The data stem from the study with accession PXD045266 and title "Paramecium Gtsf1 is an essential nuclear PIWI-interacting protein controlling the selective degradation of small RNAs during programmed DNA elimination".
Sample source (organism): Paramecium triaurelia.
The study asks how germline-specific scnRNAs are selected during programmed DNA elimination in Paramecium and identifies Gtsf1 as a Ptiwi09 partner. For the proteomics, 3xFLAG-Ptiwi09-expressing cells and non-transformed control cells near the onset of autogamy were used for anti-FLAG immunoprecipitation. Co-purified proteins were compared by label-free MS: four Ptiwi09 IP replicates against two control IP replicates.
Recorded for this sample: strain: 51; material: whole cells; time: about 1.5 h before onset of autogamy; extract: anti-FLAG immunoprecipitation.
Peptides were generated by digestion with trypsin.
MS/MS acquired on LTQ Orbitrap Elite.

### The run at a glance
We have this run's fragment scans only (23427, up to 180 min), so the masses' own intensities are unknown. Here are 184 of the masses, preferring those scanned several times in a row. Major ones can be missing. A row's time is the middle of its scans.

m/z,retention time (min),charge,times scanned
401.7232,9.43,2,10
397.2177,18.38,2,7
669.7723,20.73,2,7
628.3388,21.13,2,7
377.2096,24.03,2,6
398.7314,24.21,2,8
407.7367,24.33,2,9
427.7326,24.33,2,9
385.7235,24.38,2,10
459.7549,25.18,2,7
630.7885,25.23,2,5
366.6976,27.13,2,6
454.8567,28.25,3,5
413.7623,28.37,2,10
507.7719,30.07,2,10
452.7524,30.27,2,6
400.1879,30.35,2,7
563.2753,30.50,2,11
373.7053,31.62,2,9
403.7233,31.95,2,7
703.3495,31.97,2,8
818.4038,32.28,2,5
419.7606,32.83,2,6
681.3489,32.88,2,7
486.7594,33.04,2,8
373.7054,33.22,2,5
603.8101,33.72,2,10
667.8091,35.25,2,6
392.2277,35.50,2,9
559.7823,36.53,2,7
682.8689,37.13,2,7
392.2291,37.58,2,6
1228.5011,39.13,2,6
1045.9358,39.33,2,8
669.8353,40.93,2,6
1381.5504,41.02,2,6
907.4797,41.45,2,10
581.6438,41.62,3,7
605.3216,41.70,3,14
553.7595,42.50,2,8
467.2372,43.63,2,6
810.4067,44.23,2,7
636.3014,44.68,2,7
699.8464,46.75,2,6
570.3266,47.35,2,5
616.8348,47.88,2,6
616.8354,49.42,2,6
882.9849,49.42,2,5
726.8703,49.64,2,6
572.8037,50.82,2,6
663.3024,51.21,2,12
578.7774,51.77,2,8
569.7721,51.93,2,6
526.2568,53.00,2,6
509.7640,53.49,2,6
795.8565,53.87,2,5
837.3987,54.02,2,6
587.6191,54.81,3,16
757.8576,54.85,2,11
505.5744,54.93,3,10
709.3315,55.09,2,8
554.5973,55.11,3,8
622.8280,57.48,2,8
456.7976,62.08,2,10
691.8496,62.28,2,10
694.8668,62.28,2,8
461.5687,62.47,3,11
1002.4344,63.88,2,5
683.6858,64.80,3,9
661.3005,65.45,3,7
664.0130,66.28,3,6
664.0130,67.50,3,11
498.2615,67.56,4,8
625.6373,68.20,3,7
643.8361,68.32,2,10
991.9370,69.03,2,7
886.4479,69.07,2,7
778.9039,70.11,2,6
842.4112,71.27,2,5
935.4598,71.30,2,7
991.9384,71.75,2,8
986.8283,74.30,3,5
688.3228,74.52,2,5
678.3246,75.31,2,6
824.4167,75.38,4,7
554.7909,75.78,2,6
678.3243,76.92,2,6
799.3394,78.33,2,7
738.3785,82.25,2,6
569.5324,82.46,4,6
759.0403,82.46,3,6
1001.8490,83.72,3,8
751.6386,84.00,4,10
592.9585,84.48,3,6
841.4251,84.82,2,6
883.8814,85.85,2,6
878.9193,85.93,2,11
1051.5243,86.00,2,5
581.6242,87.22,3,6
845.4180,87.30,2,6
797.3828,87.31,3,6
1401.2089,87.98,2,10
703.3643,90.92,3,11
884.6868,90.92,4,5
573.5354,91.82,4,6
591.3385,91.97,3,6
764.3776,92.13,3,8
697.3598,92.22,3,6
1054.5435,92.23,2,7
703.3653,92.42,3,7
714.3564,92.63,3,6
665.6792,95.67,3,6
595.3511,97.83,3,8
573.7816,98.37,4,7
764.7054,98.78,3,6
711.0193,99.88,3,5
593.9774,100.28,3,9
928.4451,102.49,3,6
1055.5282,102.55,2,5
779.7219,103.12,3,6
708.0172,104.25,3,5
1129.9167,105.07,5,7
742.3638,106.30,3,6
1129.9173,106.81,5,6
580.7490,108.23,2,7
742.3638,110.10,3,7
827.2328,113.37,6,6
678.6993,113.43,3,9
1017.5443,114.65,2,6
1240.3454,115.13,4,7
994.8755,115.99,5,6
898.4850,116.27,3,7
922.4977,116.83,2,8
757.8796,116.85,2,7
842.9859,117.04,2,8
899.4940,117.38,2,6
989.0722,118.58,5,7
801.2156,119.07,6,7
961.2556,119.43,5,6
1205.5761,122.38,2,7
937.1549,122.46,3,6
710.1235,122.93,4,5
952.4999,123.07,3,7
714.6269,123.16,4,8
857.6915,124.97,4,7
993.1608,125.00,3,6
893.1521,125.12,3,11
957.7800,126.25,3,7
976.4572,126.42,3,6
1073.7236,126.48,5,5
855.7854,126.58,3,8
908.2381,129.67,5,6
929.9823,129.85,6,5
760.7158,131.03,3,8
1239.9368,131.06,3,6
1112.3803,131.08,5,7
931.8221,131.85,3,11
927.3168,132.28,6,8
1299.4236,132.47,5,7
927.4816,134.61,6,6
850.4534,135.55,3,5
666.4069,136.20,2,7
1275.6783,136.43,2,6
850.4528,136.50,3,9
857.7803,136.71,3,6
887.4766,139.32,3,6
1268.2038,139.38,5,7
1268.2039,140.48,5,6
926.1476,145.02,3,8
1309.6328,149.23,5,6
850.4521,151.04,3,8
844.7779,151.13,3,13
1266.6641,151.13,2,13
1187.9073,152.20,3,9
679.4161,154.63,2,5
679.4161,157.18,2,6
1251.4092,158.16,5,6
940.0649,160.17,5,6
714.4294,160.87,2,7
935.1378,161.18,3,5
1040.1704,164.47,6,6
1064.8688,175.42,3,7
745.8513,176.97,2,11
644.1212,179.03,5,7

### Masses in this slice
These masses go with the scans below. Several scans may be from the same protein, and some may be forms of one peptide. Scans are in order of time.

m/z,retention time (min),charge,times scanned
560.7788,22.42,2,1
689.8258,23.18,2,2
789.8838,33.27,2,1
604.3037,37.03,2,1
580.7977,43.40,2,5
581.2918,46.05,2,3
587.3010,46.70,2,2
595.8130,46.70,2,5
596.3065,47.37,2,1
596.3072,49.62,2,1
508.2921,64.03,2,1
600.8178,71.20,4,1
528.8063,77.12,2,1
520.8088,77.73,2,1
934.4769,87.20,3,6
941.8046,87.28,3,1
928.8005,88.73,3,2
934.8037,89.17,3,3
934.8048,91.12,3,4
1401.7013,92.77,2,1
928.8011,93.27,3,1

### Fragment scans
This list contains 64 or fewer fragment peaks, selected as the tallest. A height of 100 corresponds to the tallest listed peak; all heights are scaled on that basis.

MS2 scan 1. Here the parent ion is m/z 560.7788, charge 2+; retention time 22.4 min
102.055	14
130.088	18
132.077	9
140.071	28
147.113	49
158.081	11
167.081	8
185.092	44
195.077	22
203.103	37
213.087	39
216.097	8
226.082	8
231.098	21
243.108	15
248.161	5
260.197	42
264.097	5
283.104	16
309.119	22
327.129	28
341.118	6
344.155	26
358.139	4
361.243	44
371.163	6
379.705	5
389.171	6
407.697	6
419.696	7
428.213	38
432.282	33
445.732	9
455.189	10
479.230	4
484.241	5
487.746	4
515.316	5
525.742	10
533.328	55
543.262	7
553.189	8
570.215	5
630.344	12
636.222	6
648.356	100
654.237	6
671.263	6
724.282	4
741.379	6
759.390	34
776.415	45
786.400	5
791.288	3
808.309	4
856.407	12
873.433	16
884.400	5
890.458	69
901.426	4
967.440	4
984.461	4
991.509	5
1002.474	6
Annotation: 102.055 is a1+, 130.088 is y1-NH3+, 147.113 is y1+, 203.103 is a2+, 213.087 is b2-H2O+, 216.097 is TN internal, 231.098 is b2+, 243.108 is NQ internal, 260.197 is y2+, 327.129 is b3-H2O+, 344.155 is TNQ internal, 358.139 is NQD internal, 361.243 is y3+, 379.705 is y7-H2O++, 432.282 is y4+, 445.732 is y8++, 455.189 is b4-H2O+, 487.746 is y9-NH3++, 515.316 is y5-H2O+, 533.328 is y5+, 570.215 is b5-H2O+, 630.344 is y6-H2O+, 648.356 is y6+, 671.263 is b6-H2O+, 759.390 is y7-NH3+, 776.415 is y7+, 873.433 is y8-NH3+, 890.458 is y8+, 991.509 is y9+
Candidate: ETNQDTATLK [secure, 99%]
Source protein: Uncharacterized protein (POCTA_138.1.T0710179, A0A8S1VPL6, Paramecium octaurelia)

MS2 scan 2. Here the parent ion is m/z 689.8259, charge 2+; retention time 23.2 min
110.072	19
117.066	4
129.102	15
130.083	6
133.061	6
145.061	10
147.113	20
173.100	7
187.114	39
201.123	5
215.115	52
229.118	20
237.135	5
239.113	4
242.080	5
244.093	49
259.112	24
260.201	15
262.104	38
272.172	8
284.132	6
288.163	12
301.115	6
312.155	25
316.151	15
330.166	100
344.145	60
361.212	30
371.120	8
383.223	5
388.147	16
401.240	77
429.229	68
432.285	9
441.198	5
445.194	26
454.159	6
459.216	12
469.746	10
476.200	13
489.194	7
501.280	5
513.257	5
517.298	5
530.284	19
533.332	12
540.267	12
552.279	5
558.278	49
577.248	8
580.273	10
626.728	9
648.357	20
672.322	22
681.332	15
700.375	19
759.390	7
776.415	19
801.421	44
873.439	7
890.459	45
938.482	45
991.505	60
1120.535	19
Against scan 1, the neutral mass is about 258.09 Da heavier. The peaks in common include that scan's y1+, y4+, y5+, y6+, y7+, y8+ and y9+. Moved by the same mass: that scan's b2+ to 489.194 (b5+ here).
Annotation: 117.066 is a2+, 129.102 is y1-H2O+, 145.061 is b2+, 147.113 is y1+, 242.080 is b3-NH3+, 301.115 is GNE internal, 371.120 is b4-NH3+, 388.147 is b4+, 432.285 is y4+, 489.194 is b5+, 533.332 is y5+, 648.357 is y6+, 759.390 is y7-NH3+, 776.415 is y7+, 873.439 is y8-NH3+, 890.459 is y8+, 991.505 is y9+
Candidate: SGNETNQDTATLK [secure, 99%]
Source protein: Uncharacterized protein (POCTA_138.1.T0710179, A0A8S1VPL6, Paramecium octaurelia)

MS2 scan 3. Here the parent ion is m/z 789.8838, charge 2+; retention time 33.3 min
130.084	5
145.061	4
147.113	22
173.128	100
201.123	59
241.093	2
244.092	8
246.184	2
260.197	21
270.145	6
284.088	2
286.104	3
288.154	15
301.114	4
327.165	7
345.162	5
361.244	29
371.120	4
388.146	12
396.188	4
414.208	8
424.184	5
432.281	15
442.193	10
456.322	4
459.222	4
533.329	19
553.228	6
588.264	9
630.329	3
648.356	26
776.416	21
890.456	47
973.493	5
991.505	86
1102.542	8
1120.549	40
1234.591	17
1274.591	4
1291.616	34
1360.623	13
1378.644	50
Against scan 2, this peptide measures about 200.12 Da heavier. Shared peaks include that scan's y1+, y4+, y5+, y6+, y7+, y8+ and y9+. Shifted by that mass: that scan's b4+ to 588.264 (b6+ here).
Annotation: 130.084 is y1-NH3+, 145.061 is SG internal, 147.113 is y1+, 173.128 is a2+, 201.123 is b2+, 244.092 is NE internal, 260.197 is y2+, 270.145 is b3-H2O+, 288.154 is b3+, 301.114 is GNE internal, 327.165 is b4-H2O+, 361.244 is y3+, 388.146 is SGNE internal, 432.281 is y4+, 442.193 is b5-NH3+, 459.222 is b5+, 533.329 is y5+, 588.264 is b6+, 648.356 is y6+, 776.416 is y7+, 890.456 is y8+, 973.493 is y9-H2O+, 991.505 is y9+, 1102.542 is y10-H2O+, 1120.549 is y10+, 1234.591 is y11+, 1274.591 is y12-NH3+, 1291.616 is y12+, 1360.623 is y13-H2O+, 1378.644 is y13+
Candidate: SLSGNETNQDTATLK [secure, 99%]
Source protein: Uncharacterized protein (POCTA_138.1.T0710179, A0A8S1VPL6, Paramecium octaurelia)

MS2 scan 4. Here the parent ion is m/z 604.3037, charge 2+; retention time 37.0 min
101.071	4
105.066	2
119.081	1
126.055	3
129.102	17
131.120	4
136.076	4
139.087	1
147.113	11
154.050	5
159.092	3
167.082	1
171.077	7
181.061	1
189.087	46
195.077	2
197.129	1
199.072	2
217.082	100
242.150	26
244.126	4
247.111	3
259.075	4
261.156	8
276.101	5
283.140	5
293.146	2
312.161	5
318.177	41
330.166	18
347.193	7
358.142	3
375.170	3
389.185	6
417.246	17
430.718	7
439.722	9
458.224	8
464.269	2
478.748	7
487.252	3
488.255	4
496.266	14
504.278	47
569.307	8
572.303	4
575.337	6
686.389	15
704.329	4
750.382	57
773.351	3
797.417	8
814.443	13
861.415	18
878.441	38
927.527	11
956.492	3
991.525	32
Annotation: 101.071 is Q immonium, 129.102 is y1-H2O+, 147.113 is y1+, 189.087 is a2+, 199.072 is b2-H2O+, 217.082 is b2+, 242.150 is LQ internal, 247.111 is M[+15.9949]V internal, 261.156 is y2+, 276.101 is QM[+15.9949] internal, 318.177 is y3+, 330.166 is b3+, 375.170 is QM[+15.9949]V internal, 389.185 is LQM[+15.9949] internal, 417.246 is y4+, 430.718 is y8-H2O++, 439.722 is y8++, 458.224 is b4+, 464.269 is y9-CH4SO++, 487.252 is y5-NH3+, 488.255 is LQM[+15.9949]V internal, 496.266 is y9++, 504.278 is y5+, 572.303 is prec-CH4SO++, 686.389 is y7-CH4SO+, 704.329 is b6+, 750.382 is y7+, 773.351 is b7-H2O+, 814.443 is y8-CH4SO+, 861.415 is y8-NH3+, 878.441 is y8+, 927.527 is y9-CH4SO+, 991.525 is y9+
Candidate: SQ[+0.9840]LQM[+15.9949]VSVGNK [secure, 99%]
Source protein: Uncharacterized protein (POCTA_138.1.T0710179, A0A8S1VPL6, Paramecium octaurelia)

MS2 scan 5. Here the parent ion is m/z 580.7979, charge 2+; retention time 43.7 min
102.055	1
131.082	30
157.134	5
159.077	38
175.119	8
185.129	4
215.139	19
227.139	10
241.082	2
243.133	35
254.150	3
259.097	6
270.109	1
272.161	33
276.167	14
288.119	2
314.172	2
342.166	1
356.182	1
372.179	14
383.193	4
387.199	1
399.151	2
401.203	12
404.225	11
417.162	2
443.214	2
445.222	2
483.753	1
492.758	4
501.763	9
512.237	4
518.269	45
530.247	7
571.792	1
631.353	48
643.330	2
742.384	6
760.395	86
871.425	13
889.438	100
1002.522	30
Annotation: 102.055 is E immonium, 131.082 is a2+, 157.134 is AL-CO internal, 159.077 is b2+, 175.119 is y1+, 185.129 is AL internal, 215.139 is LE-CO internal, 243.133 is LE internal, 254.150 is b3-H2O+, 272.161 is b3+, 276.167 is y2+, 314.172 is ALE internal, 372.179 is LEE internal, 383.193 is b4-H2O+, 387.199 is y3-NH3+, 401.203 is b4+, 404.225 is y3+, 443.214 is ALEE internal, 445.222 is y7++, 492.758 is y8-H2O++, 501.763 is y8++, 512.237 is b5-H2O+, 518.269 is y4+, 530.247 is b5+, 571.792 is prec-H2O++, 631.353 is y5+, 643.330 is b6+, 742.384 is y6-H2O+, 760.395 is y6+, 871.425 is y7-H2O+, 889.438 is y7+, 1002.522 is y8+
Candidate: SALEELNQTR [secure, 99%]
Source protein: Uncharacterized protein (POCTA_138.1.T0710179, A0A8S1VPL6, Paramecium octaurelia)

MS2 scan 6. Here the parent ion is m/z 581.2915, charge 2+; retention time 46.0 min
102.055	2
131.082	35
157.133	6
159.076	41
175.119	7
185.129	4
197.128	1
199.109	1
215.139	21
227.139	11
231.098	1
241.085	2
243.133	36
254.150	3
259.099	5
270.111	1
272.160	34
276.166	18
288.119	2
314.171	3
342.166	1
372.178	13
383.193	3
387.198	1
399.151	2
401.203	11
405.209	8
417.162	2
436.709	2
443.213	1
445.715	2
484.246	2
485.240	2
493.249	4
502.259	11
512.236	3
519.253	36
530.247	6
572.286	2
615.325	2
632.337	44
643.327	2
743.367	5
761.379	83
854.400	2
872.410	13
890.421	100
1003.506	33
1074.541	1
Relative to scan 5, this peptide measures about 0.99 Da heavier. Shared peaks include that scan's b2+, b3+, b4+, b5+, b6+, y1+ and y2+. Shifted by that mass: that scan's y3+ to 405.209, y4+ to 519.253, y5+ to 632.337, y6+ to 761.379, y7+ to 890.421.
Annotation: 102.055 is E immonium, 131.082 is a2+, 157.133 is AL-CO internal, 159.076 is b2+, 175.119 is y1+, 185.129 is AL internal, 215.139 is LE-CO internal, 231.098 is Q[+0.9840]T internal, 243.133 is LE internal, 254.150 is b3-H2O+, 272.160 is b3+, 276.166 is y2+, 314.171 is ALE internal, 372.178 is LEE internal, 383.193 is b4-H2O+, 387.198 is y3-H2O+, 401.203 is b4+, 405.209 is y3+, 436.709 is y7-H2O++, 443.213 is ALEE internal, 445.715 is y7++, 493.249 is y8-H2O++, 502.259 is y8++, 512.236 is b5-H2O+, 519.253 is y4+, 530.247 is b5+, 572.286 is prec-H2O++, 632.337 is y5+, 643.327 is b6+, 743.367 is y6-H2O+, 761.379 is y6+, 872.410 is y7-H2O+, 890.421 is y7+, 1003.506 is y8+, 1074.541 is y9+
Candidate: SALEELNQ[+0.9840]TR [probable, 95%]
Source protein: Uncharacterized protein (POCTA_138.1.T0710179, A0A8S1VPL6, Paramecium octaurelia)

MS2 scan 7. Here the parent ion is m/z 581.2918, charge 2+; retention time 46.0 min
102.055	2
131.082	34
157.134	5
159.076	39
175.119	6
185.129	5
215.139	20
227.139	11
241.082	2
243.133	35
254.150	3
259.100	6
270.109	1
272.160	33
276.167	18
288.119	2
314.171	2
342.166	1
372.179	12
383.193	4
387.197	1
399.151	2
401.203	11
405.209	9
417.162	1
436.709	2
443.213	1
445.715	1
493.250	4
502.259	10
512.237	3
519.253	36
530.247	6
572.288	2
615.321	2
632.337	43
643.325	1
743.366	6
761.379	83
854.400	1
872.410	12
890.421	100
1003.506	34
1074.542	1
The same precursor as scan 6 and at about the same time. Recurring here: that scan's y4+, y5+, y6+, y7+, y7++, y8+, y8++ and y9+.
Annotation: 102.055 is E immonium, 131.082 is a2+, 157.134 is AL-CO internal, 159.076 is b2+, 175.119 is y1+, 185.129 is AL internal, 215.139 is LE-CO internal, 243.133 is LE internal, 254.150 is b3-H2O+, 272.160 is b3+, 276.167 is y2+, 314.171 is ALE internal, 372.179 is LEE internal, 383.193 is b4-H2O+, 387.197 is y3-H2O+, 401.203 is b4+, 405.209 is y3+, 436.709 is y7-H2O++, 443.213 is ALEE internal, 445.715 is y7++, 493.250 is y8-H2O++, 502.259 is y8++, 512.237 is b5-H2O+, 519.253 is y4+, 530.247 is b5+, 572.288 is prec-H2O++, 632.337 is y5+, 643.325 is b6+, 743.366 is y6-H2O+, 761.379 is y6+, 872.410 is y7-H2O+, 890.421 is y7+, 1003.506 is y8+, 1074.542 is y9+
Candidate: SALEELNQ[+0.9840]TR [secure, 98%]
Source protein: Uncharacterized protein (POCTA_138.1.T0710179, A0A8S1VPL6, Paramecium octaurelia)

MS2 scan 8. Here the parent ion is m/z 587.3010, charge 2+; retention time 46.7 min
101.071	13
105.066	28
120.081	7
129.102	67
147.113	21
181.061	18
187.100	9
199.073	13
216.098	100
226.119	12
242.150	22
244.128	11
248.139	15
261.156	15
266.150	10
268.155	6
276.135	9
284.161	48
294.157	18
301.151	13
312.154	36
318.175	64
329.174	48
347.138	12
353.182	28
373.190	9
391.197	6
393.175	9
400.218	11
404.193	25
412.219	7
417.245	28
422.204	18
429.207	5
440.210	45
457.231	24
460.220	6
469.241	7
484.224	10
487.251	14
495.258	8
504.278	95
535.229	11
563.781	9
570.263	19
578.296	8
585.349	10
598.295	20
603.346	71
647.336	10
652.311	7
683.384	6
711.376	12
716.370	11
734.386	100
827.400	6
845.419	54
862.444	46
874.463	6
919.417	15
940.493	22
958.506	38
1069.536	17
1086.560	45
Relative to scan 4, the neutral mass is about 34.01 Da lighter. Recurring here: scan 4's y1+, y2+, y3+, y4+ and y5+.
Annotation: 101.071 is Q immonium, 129.102 is y1-H2O+, 147.113 is y1+, 199.073 is b2-NH3+, 216.098 is b2+, 242.150 is QL internal, 244.128 is y2-NH3+, 261.156 is y2+, 301.151 is y3-NH3+, 312.154 is b3-NH3+, 318.175 is y3+, 353.182 is QLQ[-17.0265] internal, 400.218 is y4-NH3+, 412.219 is a4+, 417.245 is y4+, 422.204 is b4-H2O+, 440.210 is b4+, 484.224 is QLQ[-17.0265]M internal, 487.251 is y5-NH3+, 504.278 is y5+, 578.296 is prec-H2O++, 603.346 is y6+, 652.311 is b6-H2O+, 716.370 is y7-H2O+, 734.386 is y7+, 827.400 is y8-H2O+, 845.419 is y8+, 940.493 is y9-H2O+, 958.506 is y9+, 1069.536 is y10-NH3+, 1086.560 is y10+
Candidate: SQLQ[-17.0265]MVSVGNK [uncertain, 55%]
Source protein: Uncharacterized protein (POCTA_138.1.T0710179, A0A8S1VPL6, Paramecium octaurelia), if the peptide is right

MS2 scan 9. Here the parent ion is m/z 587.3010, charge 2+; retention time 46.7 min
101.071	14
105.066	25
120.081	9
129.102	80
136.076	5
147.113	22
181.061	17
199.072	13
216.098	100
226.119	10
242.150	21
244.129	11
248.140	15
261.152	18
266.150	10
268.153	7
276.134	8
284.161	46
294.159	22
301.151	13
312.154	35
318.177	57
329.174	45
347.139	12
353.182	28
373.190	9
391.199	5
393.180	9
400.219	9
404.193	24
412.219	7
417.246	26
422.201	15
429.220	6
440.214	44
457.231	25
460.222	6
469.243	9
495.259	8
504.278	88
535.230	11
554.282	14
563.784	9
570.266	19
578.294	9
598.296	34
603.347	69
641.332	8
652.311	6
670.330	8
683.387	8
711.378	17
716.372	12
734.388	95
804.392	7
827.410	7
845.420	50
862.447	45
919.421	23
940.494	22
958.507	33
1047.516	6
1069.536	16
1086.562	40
Annotation: 101.071 is Q immonium, 129.102 is y1-H2O+, 147.113 is y1+, 199.072 is b2-NH3+, 216.098 is b2+, 242.150 is QL internal, 244.129 is y2-NH3+, 301.151 is y3-NH3+, 312.154 is b3-NH3+, 318.177 is y3+, 353.182 is QLQ[-17.0265] internal, 400.219 is y4-NH3+, 412.219 is a4+, 417.246 is y4+, 422.201 is b4-H2O+, 440.214 is b4+, 504.278 is y5+, 578.294 is prec-H2O++, 603.347 is y6+, 652.311 is b6-H2O+, 670.330 is b6+, 716.372 is y7-H2O+, 734.388 is y7+, 827.410 is y8-H2O+, 845.420 is y8+, 940.494 is y9-H2O+, 958.507 is y9+, 1069.536 is y10-NH3+, 1086.562 is y10+
Candidate: SQLQ[-17.0265]MVSVGNK [uncertain, 50%]
Source protein: Uncharacterized protein (POCTA_138.1.T0710179, A0A8S1VPL6, Paramecium octaurelia), if the peptide is right

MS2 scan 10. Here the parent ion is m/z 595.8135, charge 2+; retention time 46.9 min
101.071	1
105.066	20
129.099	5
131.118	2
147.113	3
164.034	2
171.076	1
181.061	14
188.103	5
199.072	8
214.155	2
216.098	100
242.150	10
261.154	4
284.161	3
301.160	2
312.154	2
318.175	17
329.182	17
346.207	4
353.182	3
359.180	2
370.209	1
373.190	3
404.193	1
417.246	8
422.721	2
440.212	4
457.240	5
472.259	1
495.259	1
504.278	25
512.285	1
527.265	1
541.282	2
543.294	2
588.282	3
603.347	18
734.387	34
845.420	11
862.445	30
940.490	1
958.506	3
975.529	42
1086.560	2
Relative to scan 4, the neutral mass is about 16.98 Da lighter. Recurring here: scan 4's y1+, y2+, y3+, y4+ and y5+.
Annotation: 101.071 is Q immonium, 147.113 is y1+, 188.103 is a2+, 199.072 is b2-NH3+, 214.155 is QL-CO internal, 216.098 is b2+, 242.150 is QL internal, 261.154 is y2+, 312.154 is b3-NH3+, 318.175 is y3+, 329.182 is b3+, 359.180 is y7-NH3++, 370.209 is QLQ internal, 373.190 is LQM internal, 417.246 is y4+, 422.721 is y8-H2O++, 440.212 is b4-NH3+, 457.240 is b4+, 472.259 is LQMV internal, 504.278 is y5+, 543.294 is y10-H2O++, 588.282 is b5+, 603.347 is y6+, 734.387 is y7+, 845.420 is y8-NH3+, 862.445 is y8+, 958.506 is y9-NH3+, 975.529 is y9+, 1086.560 is y10-NH3+
Candidate: SQLQMVSVGNK [secure, 99%]
Source protein: Uncharacterized protein (POCTA_138.1.T0710179, A0A8S1VPL6, Paramecium octaurelia)

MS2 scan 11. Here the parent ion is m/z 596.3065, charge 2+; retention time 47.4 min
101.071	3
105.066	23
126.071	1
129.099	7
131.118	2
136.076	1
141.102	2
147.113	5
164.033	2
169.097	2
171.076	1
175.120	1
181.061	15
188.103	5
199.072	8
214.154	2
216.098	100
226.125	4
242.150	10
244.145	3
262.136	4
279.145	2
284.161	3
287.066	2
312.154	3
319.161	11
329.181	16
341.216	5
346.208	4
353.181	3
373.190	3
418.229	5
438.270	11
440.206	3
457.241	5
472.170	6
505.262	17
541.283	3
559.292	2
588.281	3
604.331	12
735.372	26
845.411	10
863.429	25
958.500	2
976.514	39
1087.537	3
Compared with scan 10, the neutral mass is about 0.99 Da heavier. Shared peaks include scan 10's b2+, b3+, b4+, b5+ and y1+. Moved by the same mass: scan 10's y3+ to 319.161, y4+ to 418.229, y5+ to 505.262, y6+ to 604.331, y7+ to 735.372.
Annotation: 101.071 is Q immonium, 147.113 is y1+, 188.103 is a2+, 199.072 is b2-NH3+, 214.154 is QL-CO internal, 216.098 is b2+, 242.150 is QL internal, 312.154 is b3-NH3+, 319.161 is y3+, 329.181 is b3+, 373.190 is LQM internal, 418.229 is y4+, 457.241 is b4+, 505.262 is y5+, 588.281 is b5+, 604.331 is y6+, 735.372 is y7+, 845.411 is y8-H2O+, 863.429 is y8+, 958.500 is y9-H2O+, 976.514 is y9+, 1087.537 is y10-NH3+
Candidate: SQLQMVSVGN[+0.9840]K [secure, 99%]
Source protein: Uncharacterized protein (POCTA_138.1.T0710179, A0A8S1VPL6, Paramecium octaurelia)

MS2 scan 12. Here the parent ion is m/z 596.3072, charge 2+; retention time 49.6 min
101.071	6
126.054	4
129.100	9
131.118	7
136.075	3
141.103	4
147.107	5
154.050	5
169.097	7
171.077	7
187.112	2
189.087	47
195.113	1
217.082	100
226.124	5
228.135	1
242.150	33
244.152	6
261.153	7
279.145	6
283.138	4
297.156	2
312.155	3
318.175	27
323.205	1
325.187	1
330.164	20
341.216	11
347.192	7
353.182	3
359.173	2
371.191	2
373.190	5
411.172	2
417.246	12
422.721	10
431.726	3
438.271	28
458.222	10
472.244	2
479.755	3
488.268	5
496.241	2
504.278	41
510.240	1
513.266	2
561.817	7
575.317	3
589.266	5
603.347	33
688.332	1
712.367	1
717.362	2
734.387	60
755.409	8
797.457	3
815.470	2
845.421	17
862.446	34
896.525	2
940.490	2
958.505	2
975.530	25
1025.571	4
Relative to scan 10, this peptide measures about 0.99 Da heavier. Shared peaks include scan 10's y2+, y3+, y4+, y5+, y6+, y7+, y8+ and y9+. Moved by the same mass: scan 10's b2+ to 217.082, b3+ to 330.164, b4+ to 458.222, b5+ to 589.266.
Annotation: 101.071 is Q immonium, 189.087 is a2+, 217.082 is b2+, 242.150 is LQ internal, 261.153 is y2+, 312.155 is b3-H2O+, 318.175 is y3+, 330.164 is b3+, 359.173 is QMV internal, 371.191 is Q[+0.9840]LQ internal, 373.190 is LQM internal, 417.246 is y4+, 422.721 is y8-H2O++, 431.726 is y8++, 458.222 is b4+, 479.755 is y9-NH3++, 488.268 is y9++, 504.278 is y5+, 589.266 is b5+, 603.347 is y6+, 688.332 is b6+, 717.362 is y7-NH3+, 734.387 is y7+, 845.421 is y8-NH3+, 862.446 is y8+, 958.505 is y9-NH3+, 975.530 is y9+
Candidate: SQ[+0.9840]LQMVSVGNK [secure, 99%]
Source protein: Uncharacterized protein (POCTA_138.1.T0710179, A0A8S1VPL6, Paramecium octaurelia)

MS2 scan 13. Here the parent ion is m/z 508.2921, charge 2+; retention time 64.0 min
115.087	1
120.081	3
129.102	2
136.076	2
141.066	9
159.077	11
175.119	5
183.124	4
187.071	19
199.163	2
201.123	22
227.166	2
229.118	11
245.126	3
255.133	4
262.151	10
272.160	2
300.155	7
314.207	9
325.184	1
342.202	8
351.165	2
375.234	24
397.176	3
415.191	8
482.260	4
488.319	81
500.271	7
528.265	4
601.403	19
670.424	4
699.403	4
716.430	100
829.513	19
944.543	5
Annotation: 159.077 is a2+, 175.119 is y1+, 187.071 is b2+, 201.123 is IS internal, 229.118 is DL internal, 245.126 is y2-NH3+, 262.151 is y2+, 272.160 is a3+, 300.155 is b3+, 314.207 is IIS internal, 342.202 is LN[+0.9840]I internal, 375.234 is y3+, 397.176 is b4-H2O+, 488.319 is y4+, 500.271 is a5+, 528.265 is b5+, 601.403 is y5+, 699.403 is y6-NH3+, 716.430 is y6+, 829.513 is y7+, 944.543 is y8+
Candidate: ADLN[+0.9840]IIISR [secure, 99%]
Source protein: Uncharacterized protein (POCTA_138.1.T0710179, A0A8S1VPL6, Paramecium octaurelia)

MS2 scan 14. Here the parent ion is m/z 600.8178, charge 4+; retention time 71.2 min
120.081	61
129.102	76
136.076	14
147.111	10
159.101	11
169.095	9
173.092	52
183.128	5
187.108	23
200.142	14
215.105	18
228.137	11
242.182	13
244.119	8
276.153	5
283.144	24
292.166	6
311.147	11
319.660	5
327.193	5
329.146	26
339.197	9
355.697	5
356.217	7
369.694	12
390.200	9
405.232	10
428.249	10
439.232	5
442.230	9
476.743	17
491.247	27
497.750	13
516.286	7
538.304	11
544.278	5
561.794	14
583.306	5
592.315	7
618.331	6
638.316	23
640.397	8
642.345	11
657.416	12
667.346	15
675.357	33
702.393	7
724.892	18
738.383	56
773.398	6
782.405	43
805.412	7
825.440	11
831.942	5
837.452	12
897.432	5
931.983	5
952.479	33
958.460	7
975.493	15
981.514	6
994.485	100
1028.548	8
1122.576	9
Annotation: 120.081 is F immonium, 129.102 is y1-H2O+, 136.076 is Y immonium, 147.111 is y1+, 276.153 is y2+, 283.144 is a2+, 292.166 is YK internal, 311.147 is y5-NH3++, 319.660 is y5++, 329.146 is DVN internal, 369.694 is b6++, 390.200 is y3+, 428.249 is KVEA internal, 439.232 is b3+, 442.230 is DVNL internal, 476.743 is b8++, 491.247 is y4+, 497.750 is y9++, 538.304 is b4+, 561.794 is y10++, 618.331 is y11++, 638.316 is y5+, 667.346 is b5+, 675.357 is y12++, 724.892 is y13++, 738.383 is b6+, 773.398 is y14-H2O++, 782.405 is y14++, 831.942 is y15++, 837.452 is b7+, 897.432 is y8+, 931.983 is y17++, 952.479 is b8+, 981.514 is y18++, 994.485 is y9+, 1122.576 is y10+
Candidate: FYKVEAVDVNLKPASTFTNEK [secure, 99%]
Source protein: Uncharacterized protein (POCTA_138.1.T0710179, A0A8S1VPL6, Paramecium octaurelia)

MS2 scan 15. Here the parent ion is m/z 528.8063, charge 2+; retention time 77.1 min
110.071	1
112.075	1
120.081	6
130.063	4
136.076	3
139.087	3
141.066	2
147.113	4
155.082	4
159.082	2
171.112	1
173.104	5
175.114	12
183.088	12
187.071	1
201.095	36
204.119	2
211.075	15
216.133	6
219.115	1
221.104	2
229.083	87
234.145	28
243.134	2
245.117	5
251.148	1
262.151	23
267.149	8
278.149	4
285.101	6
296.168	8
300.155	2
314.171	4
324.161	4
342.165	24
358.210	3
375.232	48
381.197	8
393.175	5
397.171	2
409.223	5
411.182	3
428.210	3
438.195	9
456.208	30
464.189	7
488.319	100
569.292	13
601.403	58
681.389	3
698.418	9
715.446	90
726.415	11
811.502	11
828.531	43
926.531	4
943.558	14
Against scan 13, this peptide measures about 41.03 Da heavier. The peaks in common include that scan's y2+, y3+, y4+ and y5+. Shifted by that mass: scan 13's b5+ to 569.292.
Annotation: 229.083 is b2+, 262.151 is y2+, 314.171 is a3+, 342.165 is b3+, 358.210 is y3-NH3+, 375.232 is y3+, 438.195 is b4-H2O+, 456.208 is b4+, 488.319 is y4+, 569.292 is b5+, 601.403 is y5+, 698.418 is y6-NH3+, 715.446 is y6+, 811.502 is y7-NH3+, 828.531 is y7+, 926.531 is y8-NH3+, 943.558 is y8+
Candidate: [+42.0106]-ADLNIIISR [probable, 90%]
Source protein: Uncharacterized protein (POCTA_138.1.T0710179, A0A8S1VPL6, Paramecium octaurelia)

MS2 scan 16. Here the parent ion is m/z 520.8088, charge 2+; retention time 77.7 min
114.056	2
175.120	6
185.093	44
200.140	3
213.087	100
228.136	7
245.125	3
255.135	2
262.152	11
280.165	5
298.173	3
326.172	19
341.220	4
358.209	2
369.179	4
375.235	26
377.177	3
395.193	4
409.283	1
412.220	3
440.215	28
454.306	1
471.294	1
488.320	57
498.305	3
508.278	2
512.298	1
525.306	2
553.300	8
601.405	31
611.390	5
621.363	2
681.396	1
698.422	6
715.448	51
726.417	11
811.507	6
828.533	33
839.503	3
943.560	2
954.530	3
Relative to scan 15, the neutral mass is about 15.99 Da lighter. Recurring here: scan 15's y2+, y3+, y4+, y5+, y6+, y7+ and y8+. Moved by the same mass: that scan's b2+ to 213.087, b3+ to 326.172, b4+ to 440.215, b5+ to 553.300.
Annotation: 175.120 is y1+, 185.093 is a2+, 200.140 is LN-CO internal, 213.087 is b2+, 228.136 is LN internal, 245.125 is y2-NH3+, 262.152 is y2+, 298.173 is a3+, 326.172 is b3+, 341.220 is LNI internal, 358.209 is y3-NH3+, 375.235 is y3+, 412.220 is a4+, 440.215 is b4+, 454.306 is LNII internal, 471.294 is y4-NH3+, 488.320 is y4+, 512.298 is prec-NH3++, 525.306 is a5+, 553.300 is b5+, 601.405 is y5+, 698.422 is y6-NH3+, 715.448 is y6+, 811.507 is y7-NH3+, 828.533 is y7+, 943.560 is y8+
Candidate: [+26.0157]-ADLNIIISR [probable, 90%]
Source protein: Uncharacterized protein (POCTA_138.1.T0710179, A0A8S1VPL6, Paramecium octaurelia)

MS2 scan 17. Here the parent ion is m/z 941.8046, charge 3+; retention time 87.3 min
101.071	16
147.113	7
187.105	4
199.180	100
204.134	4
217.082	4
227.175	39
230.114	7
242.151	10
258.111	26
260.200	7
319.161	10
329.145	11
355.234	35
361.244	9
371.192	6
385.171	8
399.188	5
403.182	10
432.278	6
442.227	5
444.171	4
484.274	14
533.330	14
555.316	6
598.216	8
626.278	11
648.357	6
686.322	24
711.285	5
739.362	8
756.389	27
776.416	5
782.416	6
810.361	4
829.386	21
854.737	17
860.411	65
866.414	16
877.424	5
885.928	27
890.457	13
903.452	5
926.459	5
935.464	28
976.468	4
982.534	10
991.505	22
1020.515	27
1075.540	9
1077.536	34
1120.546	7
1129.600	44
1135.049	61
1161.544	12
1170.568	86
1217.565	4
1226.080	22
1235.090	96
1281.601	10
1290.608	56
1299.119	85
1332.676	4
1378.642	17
Annotation: none made
Candidate: no confident match

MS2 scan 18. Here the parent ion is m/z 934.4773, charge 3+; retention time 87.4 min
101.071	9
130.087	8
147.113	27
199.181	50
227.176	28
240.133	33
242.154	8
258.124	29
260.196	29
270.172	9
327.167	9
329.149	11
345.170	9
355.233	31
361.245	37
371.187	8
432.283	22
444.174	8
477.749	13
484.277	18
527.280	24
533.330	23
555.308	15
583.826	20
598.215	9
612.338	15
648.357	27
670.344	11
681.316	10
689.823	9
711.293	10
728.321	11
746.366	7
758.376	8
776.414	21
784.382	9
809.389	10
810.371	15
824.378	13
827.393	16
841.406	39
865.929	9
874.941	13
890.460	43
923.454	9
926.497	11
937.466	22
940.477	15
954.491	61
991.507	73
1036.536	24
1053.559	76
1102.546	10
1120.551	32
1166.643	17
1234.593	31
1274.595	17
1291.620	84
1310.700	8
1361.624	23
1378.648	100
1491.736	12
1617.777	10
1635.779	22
Against scan 3, the neutral mass is about 1222.66 Da heavier. Shared peaks include scan 3's y6+, y7+, y8+, y9+, y10+, y11+, y12+ and y13+.
Annotation: 101.071 is Q immonium, 130.087 is y1-NH3+, 147.113 is y1+, 199.181 is a2+, 227.176 is b2+, 260.196 is y2+, 355.233 is b3+, 361.245 is y3+, 432.283 is y4+, 444.174 is QEAD internal, 484.277 is b4+, 533.330 is y5+, 648.357 is y6+, 670.344 is b6+, 681.316 is y13-NH3++, 689.823 is y13++, 746.366 is y14++, 776.414 is y7+, 784.382 is b7+, 809.389 is y16-H2O++, 824.378 is b8-NH3+, 841.406 is b8+, 865.929 is y17-H2O++, 874.941 is y17++, 890.460 is y8+, 926.497 is a9+, 937.466 is b9-NH3+, 954.491 is b9+, 991.507 is y9+, 1036.536 is b10-NH3+, 1053.559 is b10+, 1102.546 is y10-H2O+, 1120.551 is y10+, 1166.643 is b11+, 1234.593 is y11+, 1274.595 is y12-NH3+, 1291.620 is y12+, 1310.700 is b13+, 1361.624 is y13-NH3+, 1378.648 is y13+, 1491.736 is y14+, 1617.777 is y16-H2O+, 1635.779 is y16+
Candidate: LIQEADNGLVLGSLSGNETNQDTATLK [secure, 99%]
Source protein: Uncharacterized protein (POCTA_138.1.T0710179, A0A8S1VPL6, Paramecium octaurelia)

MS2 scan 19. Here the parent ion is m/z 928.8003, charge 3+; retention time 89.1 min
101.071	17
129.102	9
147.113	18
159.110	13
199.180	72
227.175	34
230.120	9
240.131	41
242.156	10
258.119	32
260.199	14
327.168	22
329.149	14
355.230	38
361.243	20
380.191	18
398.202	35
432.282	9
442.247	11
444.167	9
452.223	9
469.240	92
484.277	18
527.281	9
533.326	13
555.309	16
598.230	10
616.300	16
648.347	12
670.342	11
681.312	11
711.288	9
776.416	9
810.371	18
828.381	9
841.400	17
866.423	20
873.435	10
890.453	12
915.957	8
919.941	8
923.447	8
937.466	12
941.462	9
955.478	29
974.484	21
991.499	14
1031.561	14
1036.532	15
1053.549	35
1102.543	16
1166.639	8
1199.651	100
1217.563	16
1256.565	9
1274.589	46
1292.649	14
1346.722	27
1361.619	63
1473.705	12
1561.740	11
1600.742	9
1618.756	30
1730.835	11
Relative to scan 18, the neutral mass is about 17.03 Da lighter. Shared peaks include that scan's y2+, y3+, y4+, y5+, y6+, y7+, y8+ and y9+. Moved by the same mass, divided by the ion's charge: that scan's y11+ to 1217.563, y12+ to 1274.589, y13+ to 1361.619, y13++ to 681.312, y16+ to 1618.756.
Annotation: 101.071 is Q immonium, 129.102 is y1-H2O+, 147.113 is y1+, 199.180 is a2+, 227.175 is b2+, 260.199 is y2+, 355.230 is b3+, 361.243 is y3+, 380.191 is y7-NH3++, 432.282 is y4+, 484.277 is b4+, 533.326 is y5+, 555.309 is b5+, 648.347 is y6+, 670.342 is b6+, 681.312 is y13++, 776.416 is y7+, 841.400 is b8+, 866.423 is y17++, 873.435 is y8-NH3+, 890.453 is y8+, 915.957 is y18++, 937.466 is b9-NH3+, 974.484 is y9-NH3+, 991.499 is y9+, 1036.532 is b10-NH3+, 1053.549 is b10+, 1102.543 is y10-H2O+, 1166.639 is b11+, 1217.563 is y11+, 1256.565 is y12-H2O+, 1274.589 is y12+, 1361.619 is y13+, 1561.740 is y15+, 1600.742 is y16-H2O+, 1618.756 is y16+
Candidate: LIQEADNGLVLGSLSGN[-17.0265]ETNQDTATLK [favoured, 75%]
Source protein: Uncharacterized protein (POCTA_138.1.T0710179, A0A8S1VPL6, Paramecium octaurelia), if the peptide is right

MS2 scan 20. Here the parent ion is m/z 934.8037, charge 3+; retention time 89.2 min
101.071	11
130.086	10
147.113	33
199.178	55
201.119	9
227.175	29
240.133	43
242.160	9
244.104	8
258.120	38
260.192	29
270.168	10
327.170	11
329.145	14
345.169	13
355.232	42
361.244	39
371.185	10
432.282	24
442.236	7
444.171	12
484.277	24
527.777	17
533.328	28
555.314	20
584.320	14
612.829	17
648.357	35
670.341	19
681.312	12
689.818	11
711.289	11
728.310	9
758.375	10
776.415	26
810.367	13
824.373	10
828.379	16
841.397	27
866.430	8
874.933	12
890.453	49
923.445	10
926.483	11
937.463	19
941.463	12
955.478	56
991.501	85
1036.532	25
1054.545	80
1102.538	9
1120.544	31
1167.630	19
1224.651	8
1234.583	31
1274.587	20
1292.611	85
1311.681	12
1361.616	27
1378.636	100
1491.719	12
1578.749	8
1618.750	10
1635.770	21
Compared with scan 18, the neutral mass is about 0.98 Da heavier. Shared peaks include scan 18's y9+, y10+, y11+, y13+, y13++, y14+, y16+ and y17++. Moved by the same mass: that scan's b9+ to 955.478, b10+ to 1054.545, b11+ to 1167.630, b13+ to 1311.681.
Annotation: 101.071 is Q immonium, 130.086 is y1-NH3+, 147.113 is y1+, 199.178 is a2+, 227.175 is b2+, 260.192 is y2+, 329.145 is QEA internal, 355.232 is b3+, 361.244 is y3+, 432.282 is y4+, 444.171 is QEAD internal, 484.277 is b4+, 533.328 is y5+, 555.314 is b5+, 648.357 is y6+, 670.341 is b6+, 681.312 is y13-NH3++, 689.818 is y13++, 776.415 is y7+, 824.373 is b8-H2O+, 866.430 is y17-NH3++, 874.933 is y17++, 890.453 is y8+, 937.463 is b9-H2O+, 955.478 is b9+, 991.501 is y9+, 1036.532 is b10-H2O+, 1054.545 is b10+, 1102.538 is y10-H2O+, 1120.544 is y10+, 1167.630 is b11+, 1224.651 is b12+, 1234.583 is y11+, 1274.587 is y12-NH3+, 1311.681 is b13+, 1361.616 is y13-NH3+, 1378.636 is y13+, 1491.719 is y14+, 1578.749 is y15+, 1618.750 is y16-NH3+, 1635.770 is y16+
Candidate: LIQEADN[+0.9840]GLVLGSLSGNETNQDTATLK [favoured, 70%]
Source protein: Uncharacterized protein (POCTA_138.1.T0710179, A0A8S1VPL6, Paramecium octaurelia), if the peptide is right

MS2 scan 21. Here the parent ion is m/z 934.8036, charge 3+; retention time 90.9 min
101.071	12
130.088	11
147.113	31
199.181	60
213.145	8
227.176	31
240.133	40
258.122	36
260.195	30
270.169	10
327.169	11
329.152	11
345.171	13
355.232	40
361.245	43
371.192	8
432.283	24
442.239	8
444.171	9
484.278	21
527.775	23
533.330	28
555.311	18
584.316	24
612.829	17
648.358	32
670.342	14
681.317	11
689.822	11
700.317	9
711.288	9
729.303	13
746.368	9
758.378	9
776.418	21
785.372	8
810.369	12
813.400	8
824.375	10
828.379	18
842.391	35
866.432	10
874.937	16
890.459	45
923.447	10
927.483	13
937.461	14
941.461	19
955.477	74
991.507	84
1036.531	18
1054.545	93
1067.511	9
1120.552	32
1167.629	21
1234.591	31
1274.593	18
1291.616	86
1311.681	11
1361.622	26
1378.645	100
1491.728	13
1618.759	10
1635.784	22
Against scan 18, the neutral mass is about 0.98 Da heavier. The peaks in common include scan 18's y11+, y12+, y13+, y13++, y14+, y14++, y16+ and y17++. Moved by the same mass: scan 18's b7+ to 785.372, b8+ to 842.391, b9+ to 955.477, b10+ to 1054.545, b11+ to 1167.629.
Annotation: 101.071 is Q immonium, 130.088 is y1-NH3+, 147.113 is y1+, 199.181 is a2+, 227.176 is b2+, 260.195 is y2+, 355.232 is b3+, 361.245 is y3+, 371.192 is IQE internal, 432.283 is y4+, 444.171 is QEAD internal, 484.278 is b4+, 533.330 is y5+, 555.311 is b5+, 648.358 is y6+, 670.342 is b6+, 681.317 is y13-NH3++, 689.822 is y13++, 746.368 is y14++, 776.418 is y7+, 785.372 is b7+, 824.375 is b8-H2O+, 842.391 is b8+, 866.432 is y17-NH3++, 874.937 is y17++, 890.459 is y8+, 927.483 is a9+, 937.461 is b9-H2O+, 955.477 is b9+, 991.507 is y9+, 1036.531 is b10-H2O+, 1054.545 is b10+, 1120.552 is y10+, 1167.629 is b11+, 1234.591 is y11+, 1274.593 is y12-NH3+, 1291.616 is y12+, 1311.681 is b13+, 1361.622 is y13-NH3+, 1378.645 is y13+, 1491.728 is y14+, 1618.759 is y16-NH3+, 1635.784 is y16+
Candidate: LIQEADN[+0.9840]GLVLGSLSGNETNQDTATLK [secure, 99%]
Source protein: Uncharacterized protein (POCTA_138.1.T0710179, A0A8S1VPL6, Paramecium octaurelia)

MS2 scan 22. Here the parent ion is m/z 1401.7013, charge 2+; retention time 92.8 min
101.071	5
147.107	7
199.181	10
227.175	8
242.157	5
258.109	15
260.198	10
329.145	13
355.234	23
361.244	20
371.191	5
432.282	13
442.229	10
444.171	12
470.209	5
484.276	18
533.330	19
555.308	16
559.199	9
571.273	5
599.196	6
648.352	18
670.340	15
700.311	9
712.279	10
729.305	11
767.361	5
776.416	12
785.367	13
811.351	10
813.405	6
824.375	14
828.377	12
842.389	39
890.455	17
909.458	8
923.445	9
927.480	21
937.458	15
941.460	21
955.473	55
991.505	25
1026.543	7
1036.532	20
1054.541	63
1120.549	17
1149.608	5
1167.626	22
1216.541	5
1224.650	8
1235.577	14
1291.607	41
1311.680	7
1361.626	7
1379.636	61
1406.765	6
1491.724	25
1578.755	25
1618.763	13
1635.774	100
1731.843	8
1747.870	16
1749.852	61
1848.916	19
The same neutral mass as scan 21, in a different charge state, but 2 min later. The peaks in common include that scan's y6+, y7+, y8+, y9+, y10+, y12+, y14+ and y16+.
Annotation: 101.071 is Q immonium, 199.181 is a2+, 227.175 is b2+, 258.109 is QE internal, 260.198 is y2+, 329.145 is QEA internal, 355.234 is b3+, 361.244 is y3+, 371.191 is IQE internal, 432.282 is y4+, 442.229 is IQEA internal, 444.171 is QEAD internal, 484.276 is b4+, 533.330 is y5+, 555.308 is b5+, 648.352 is y6+, 670.340 is b6+, 767.361 is b7-H2O+, 776.416 is y7+, 785.367 is b7+, 824.375 is b8-H2O+, 842.389 is b8+, 890.455 is y8+, 927.480 is a9+, 937.458 is b9-H2O+, 955.473 is b9+, 991.505 is y9+, 1026.543 is a10+, 1036.532 is b10-H2O+, 1054.541 is b10+, 1120.549 is y10+, 1149.608 is b11-H2O+, 1167.626 is b11+, 1224.650 is b12+, 1291.607 is y12+, 1311.680 is b13+, 1361.626 is y13-NH3+, 1491.724 is y14+, 1578.755 is y15+, 1618.763 is y16-NH3+, 1635.774 is y16+, 1731.843 is y17-NH3+
Candidate: LIQEADN[+0.9840]GLVLGSLSGNETNQDTATLK [secure, 99%]
Source protein: Uncharacterized protein (POCTA_138.1.T0710179, A0A8S1VPL6, Paramecium octaurelia)

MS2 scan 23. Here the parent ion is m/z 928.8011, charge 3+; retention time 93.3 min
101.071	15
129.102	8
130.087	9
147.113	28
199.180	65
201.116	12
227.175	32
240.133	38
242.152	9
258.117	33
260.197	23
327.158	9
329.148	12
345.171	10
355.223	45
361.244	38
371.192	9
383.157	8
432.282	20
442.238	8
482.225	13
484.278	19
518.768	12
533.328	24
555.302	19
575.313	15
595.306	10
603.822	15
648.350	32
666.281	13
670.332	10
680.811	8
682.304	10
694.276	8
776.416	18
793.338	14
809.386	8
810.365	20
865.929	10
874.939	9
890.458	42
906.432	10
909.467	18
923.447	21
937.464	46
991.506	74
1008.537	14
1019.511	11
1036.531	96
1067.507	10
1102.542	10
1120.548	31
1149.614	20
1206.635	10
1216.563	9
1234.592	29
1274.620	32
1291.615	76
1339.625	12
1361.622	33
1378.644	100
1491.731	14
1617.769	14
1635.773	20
Compared with scan 18, this peptide measures about 17.03 Da lighter. Recurring here: scan 18's y9+, y10+, y11+, y12+, y13+, y14+, y16+ and y17++. Moved by the same mass: scan 18's b9+ to 937.464, b10+ to 1036.531, b11+ to 1149.614.
Annotation: 101.071 is Q immonium, 129.102 is y1-H2O+, 130.087 is y1-NH3+, 147.113 is y1+, 199.180 is a2+, 227.175 is b2+, 242.152 is IQ internal, 260.197 is y2+, 329.148 is QEA internal, 361.244 is y3+, 371.192 is IQE internal, 383.157 is DN[-17.0265]GL internal, 432.282 is y4+, 484.278 is b4+, 533.328 is y5+, 776.416 is y7+, 809.386 is y16-H2O++, 865.929 is y17-H2O++, 874.939 is y17++, 890.458 is y8+, 909.467 is a9+, 937.464 is b9+, 991.506 is y9+, 1008.537 is a10+, 1019.511 is b10-NH3+, 1036.531 is b10+, 1102.542 is y10-H2O+, 1120.548 is y10+, 1149.614 is b11+, 1206.635 is b12+, 1234.592 is y11+, 1291.615 is y12+, 1361.622 is y13-NH3+, 1378.644 is y13+, 1491.731 is y14+, 1617.769 is y16-H2O+, 1635.773 is y16+
Candidate: LIQEADN[-17.0265]GLVLGSLSGNETNQDTATLK [favoured, 70%]
Source protein: Uncharacterized protein (POCTA_138.1.T0710179, A0A8S1VPL6, Paramecium octaurelia), if the peptide is right

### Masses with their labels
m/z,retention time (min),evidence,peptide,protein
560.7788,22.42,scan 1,ETNQDTATLK,Uncharacterized protein (A0A8S1VPL6)
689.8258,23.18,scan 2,SGNETNQDTATLK,Uncharacterized protein (A0A8S1VPL6)
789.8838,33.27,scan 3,SLSGNETNQDTATLK,Uncharacterized protein (A0A8S1VPL6)
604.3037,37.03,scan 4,SQ[+0.9840]LQM[+15.9949]VSVGNK,Uncharacterized protein (A0A8S1VPL6)
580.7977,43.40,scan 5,SALEELNQTR,Uncharacterized protein (A0A8S1VPL6)
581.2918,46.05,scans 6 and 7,SALEELNQ[+0.9840]TR,Uncharacterized protein (A0A8S1VPL6)
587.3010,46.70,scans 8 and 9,SQLQ[-17.0265]MVSVGNK (uncertain),"Uncharacterized protein (A0A8S1VPL6), if the peptide is right"
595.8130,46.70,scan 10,SQLQMVSVGNK,Uncharacterized protein (A0A8S1VPL6)
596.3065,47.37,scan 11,SQLQMVSVGN[+0.9840]K,Uncharacterized protein (A0A8S1VPL6)
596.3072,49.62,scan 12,SQ[+0.9840]LQMVSVGNK,Uncharacterized protein (A0A8S1VPL6)
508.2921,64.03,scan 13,ADLN[+0.9840]IIISR,Uncharacterized protein (A0A8S1VPL6)
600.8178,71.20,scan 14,FYKVEAVDVNLKPASTFTNEK,Uncharacterized protein (A0A8S1VPL6)
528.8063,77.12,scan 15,[+42.0106]-ADLNIIISR,Uncharacterized protein (A0A8S1VPL6)
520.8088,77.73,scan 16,[+26.0157]-ADLNIIISR,Uncharacterized protein (A0A8S1VPL6)
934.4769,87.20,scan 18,LIQEADNGLVLGSLSGNETNQDTATLK,Uncharacterized protein (A0A8S1VPL6)
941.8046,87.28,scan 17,no label,-
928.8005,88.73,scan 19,LIQEADNGLVLGSLSGN[-17.0265]ETNQDTATLK (uncertain),"Uncharacterized protein (A0A8S1VPL6), if the peptide is right"
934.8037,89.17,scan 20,LIQEADN[+0.9840]GLVLGSLSGNETNQDTATLK (uncertain),"Uncharacterized protein (A0A8S1VPL6), if the peptide is right"
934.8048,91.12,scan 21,LIQEADN[+0.9840]GLVLGSLSGNETNQDTATLK,Uncharacterized protein (A0A8S1VPL6)
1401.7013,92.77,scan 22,LIQEADN[+0.9840]GLVLGSLSGNETNQDTATLK,Uncharacterized protein (A0A8S1VPL6)
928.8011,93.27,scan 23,LIQEADN[-17.0265]GLVLGSLSGNETNQDTATLK (uncertain),"Uncharacterized protein (A0A8S1VPL6), if the peptide is right"

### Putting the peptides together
- Scans 1, 2, 3, 4, 5, 6, 7, 10, 11, 12, 13, 14, 15, 16, 18, 21 and 22: 8 peptides of Uncharacterized protein (POCTA_138.1.T0710179, A0A8S1VPL6, Paramecium octaurelia). These scans cover residues 67-93, 102-110, 118-128, 181-190 and 208-228 of its 774 residues. Scans 8, 9, 19, 20 and 23 may belong here too.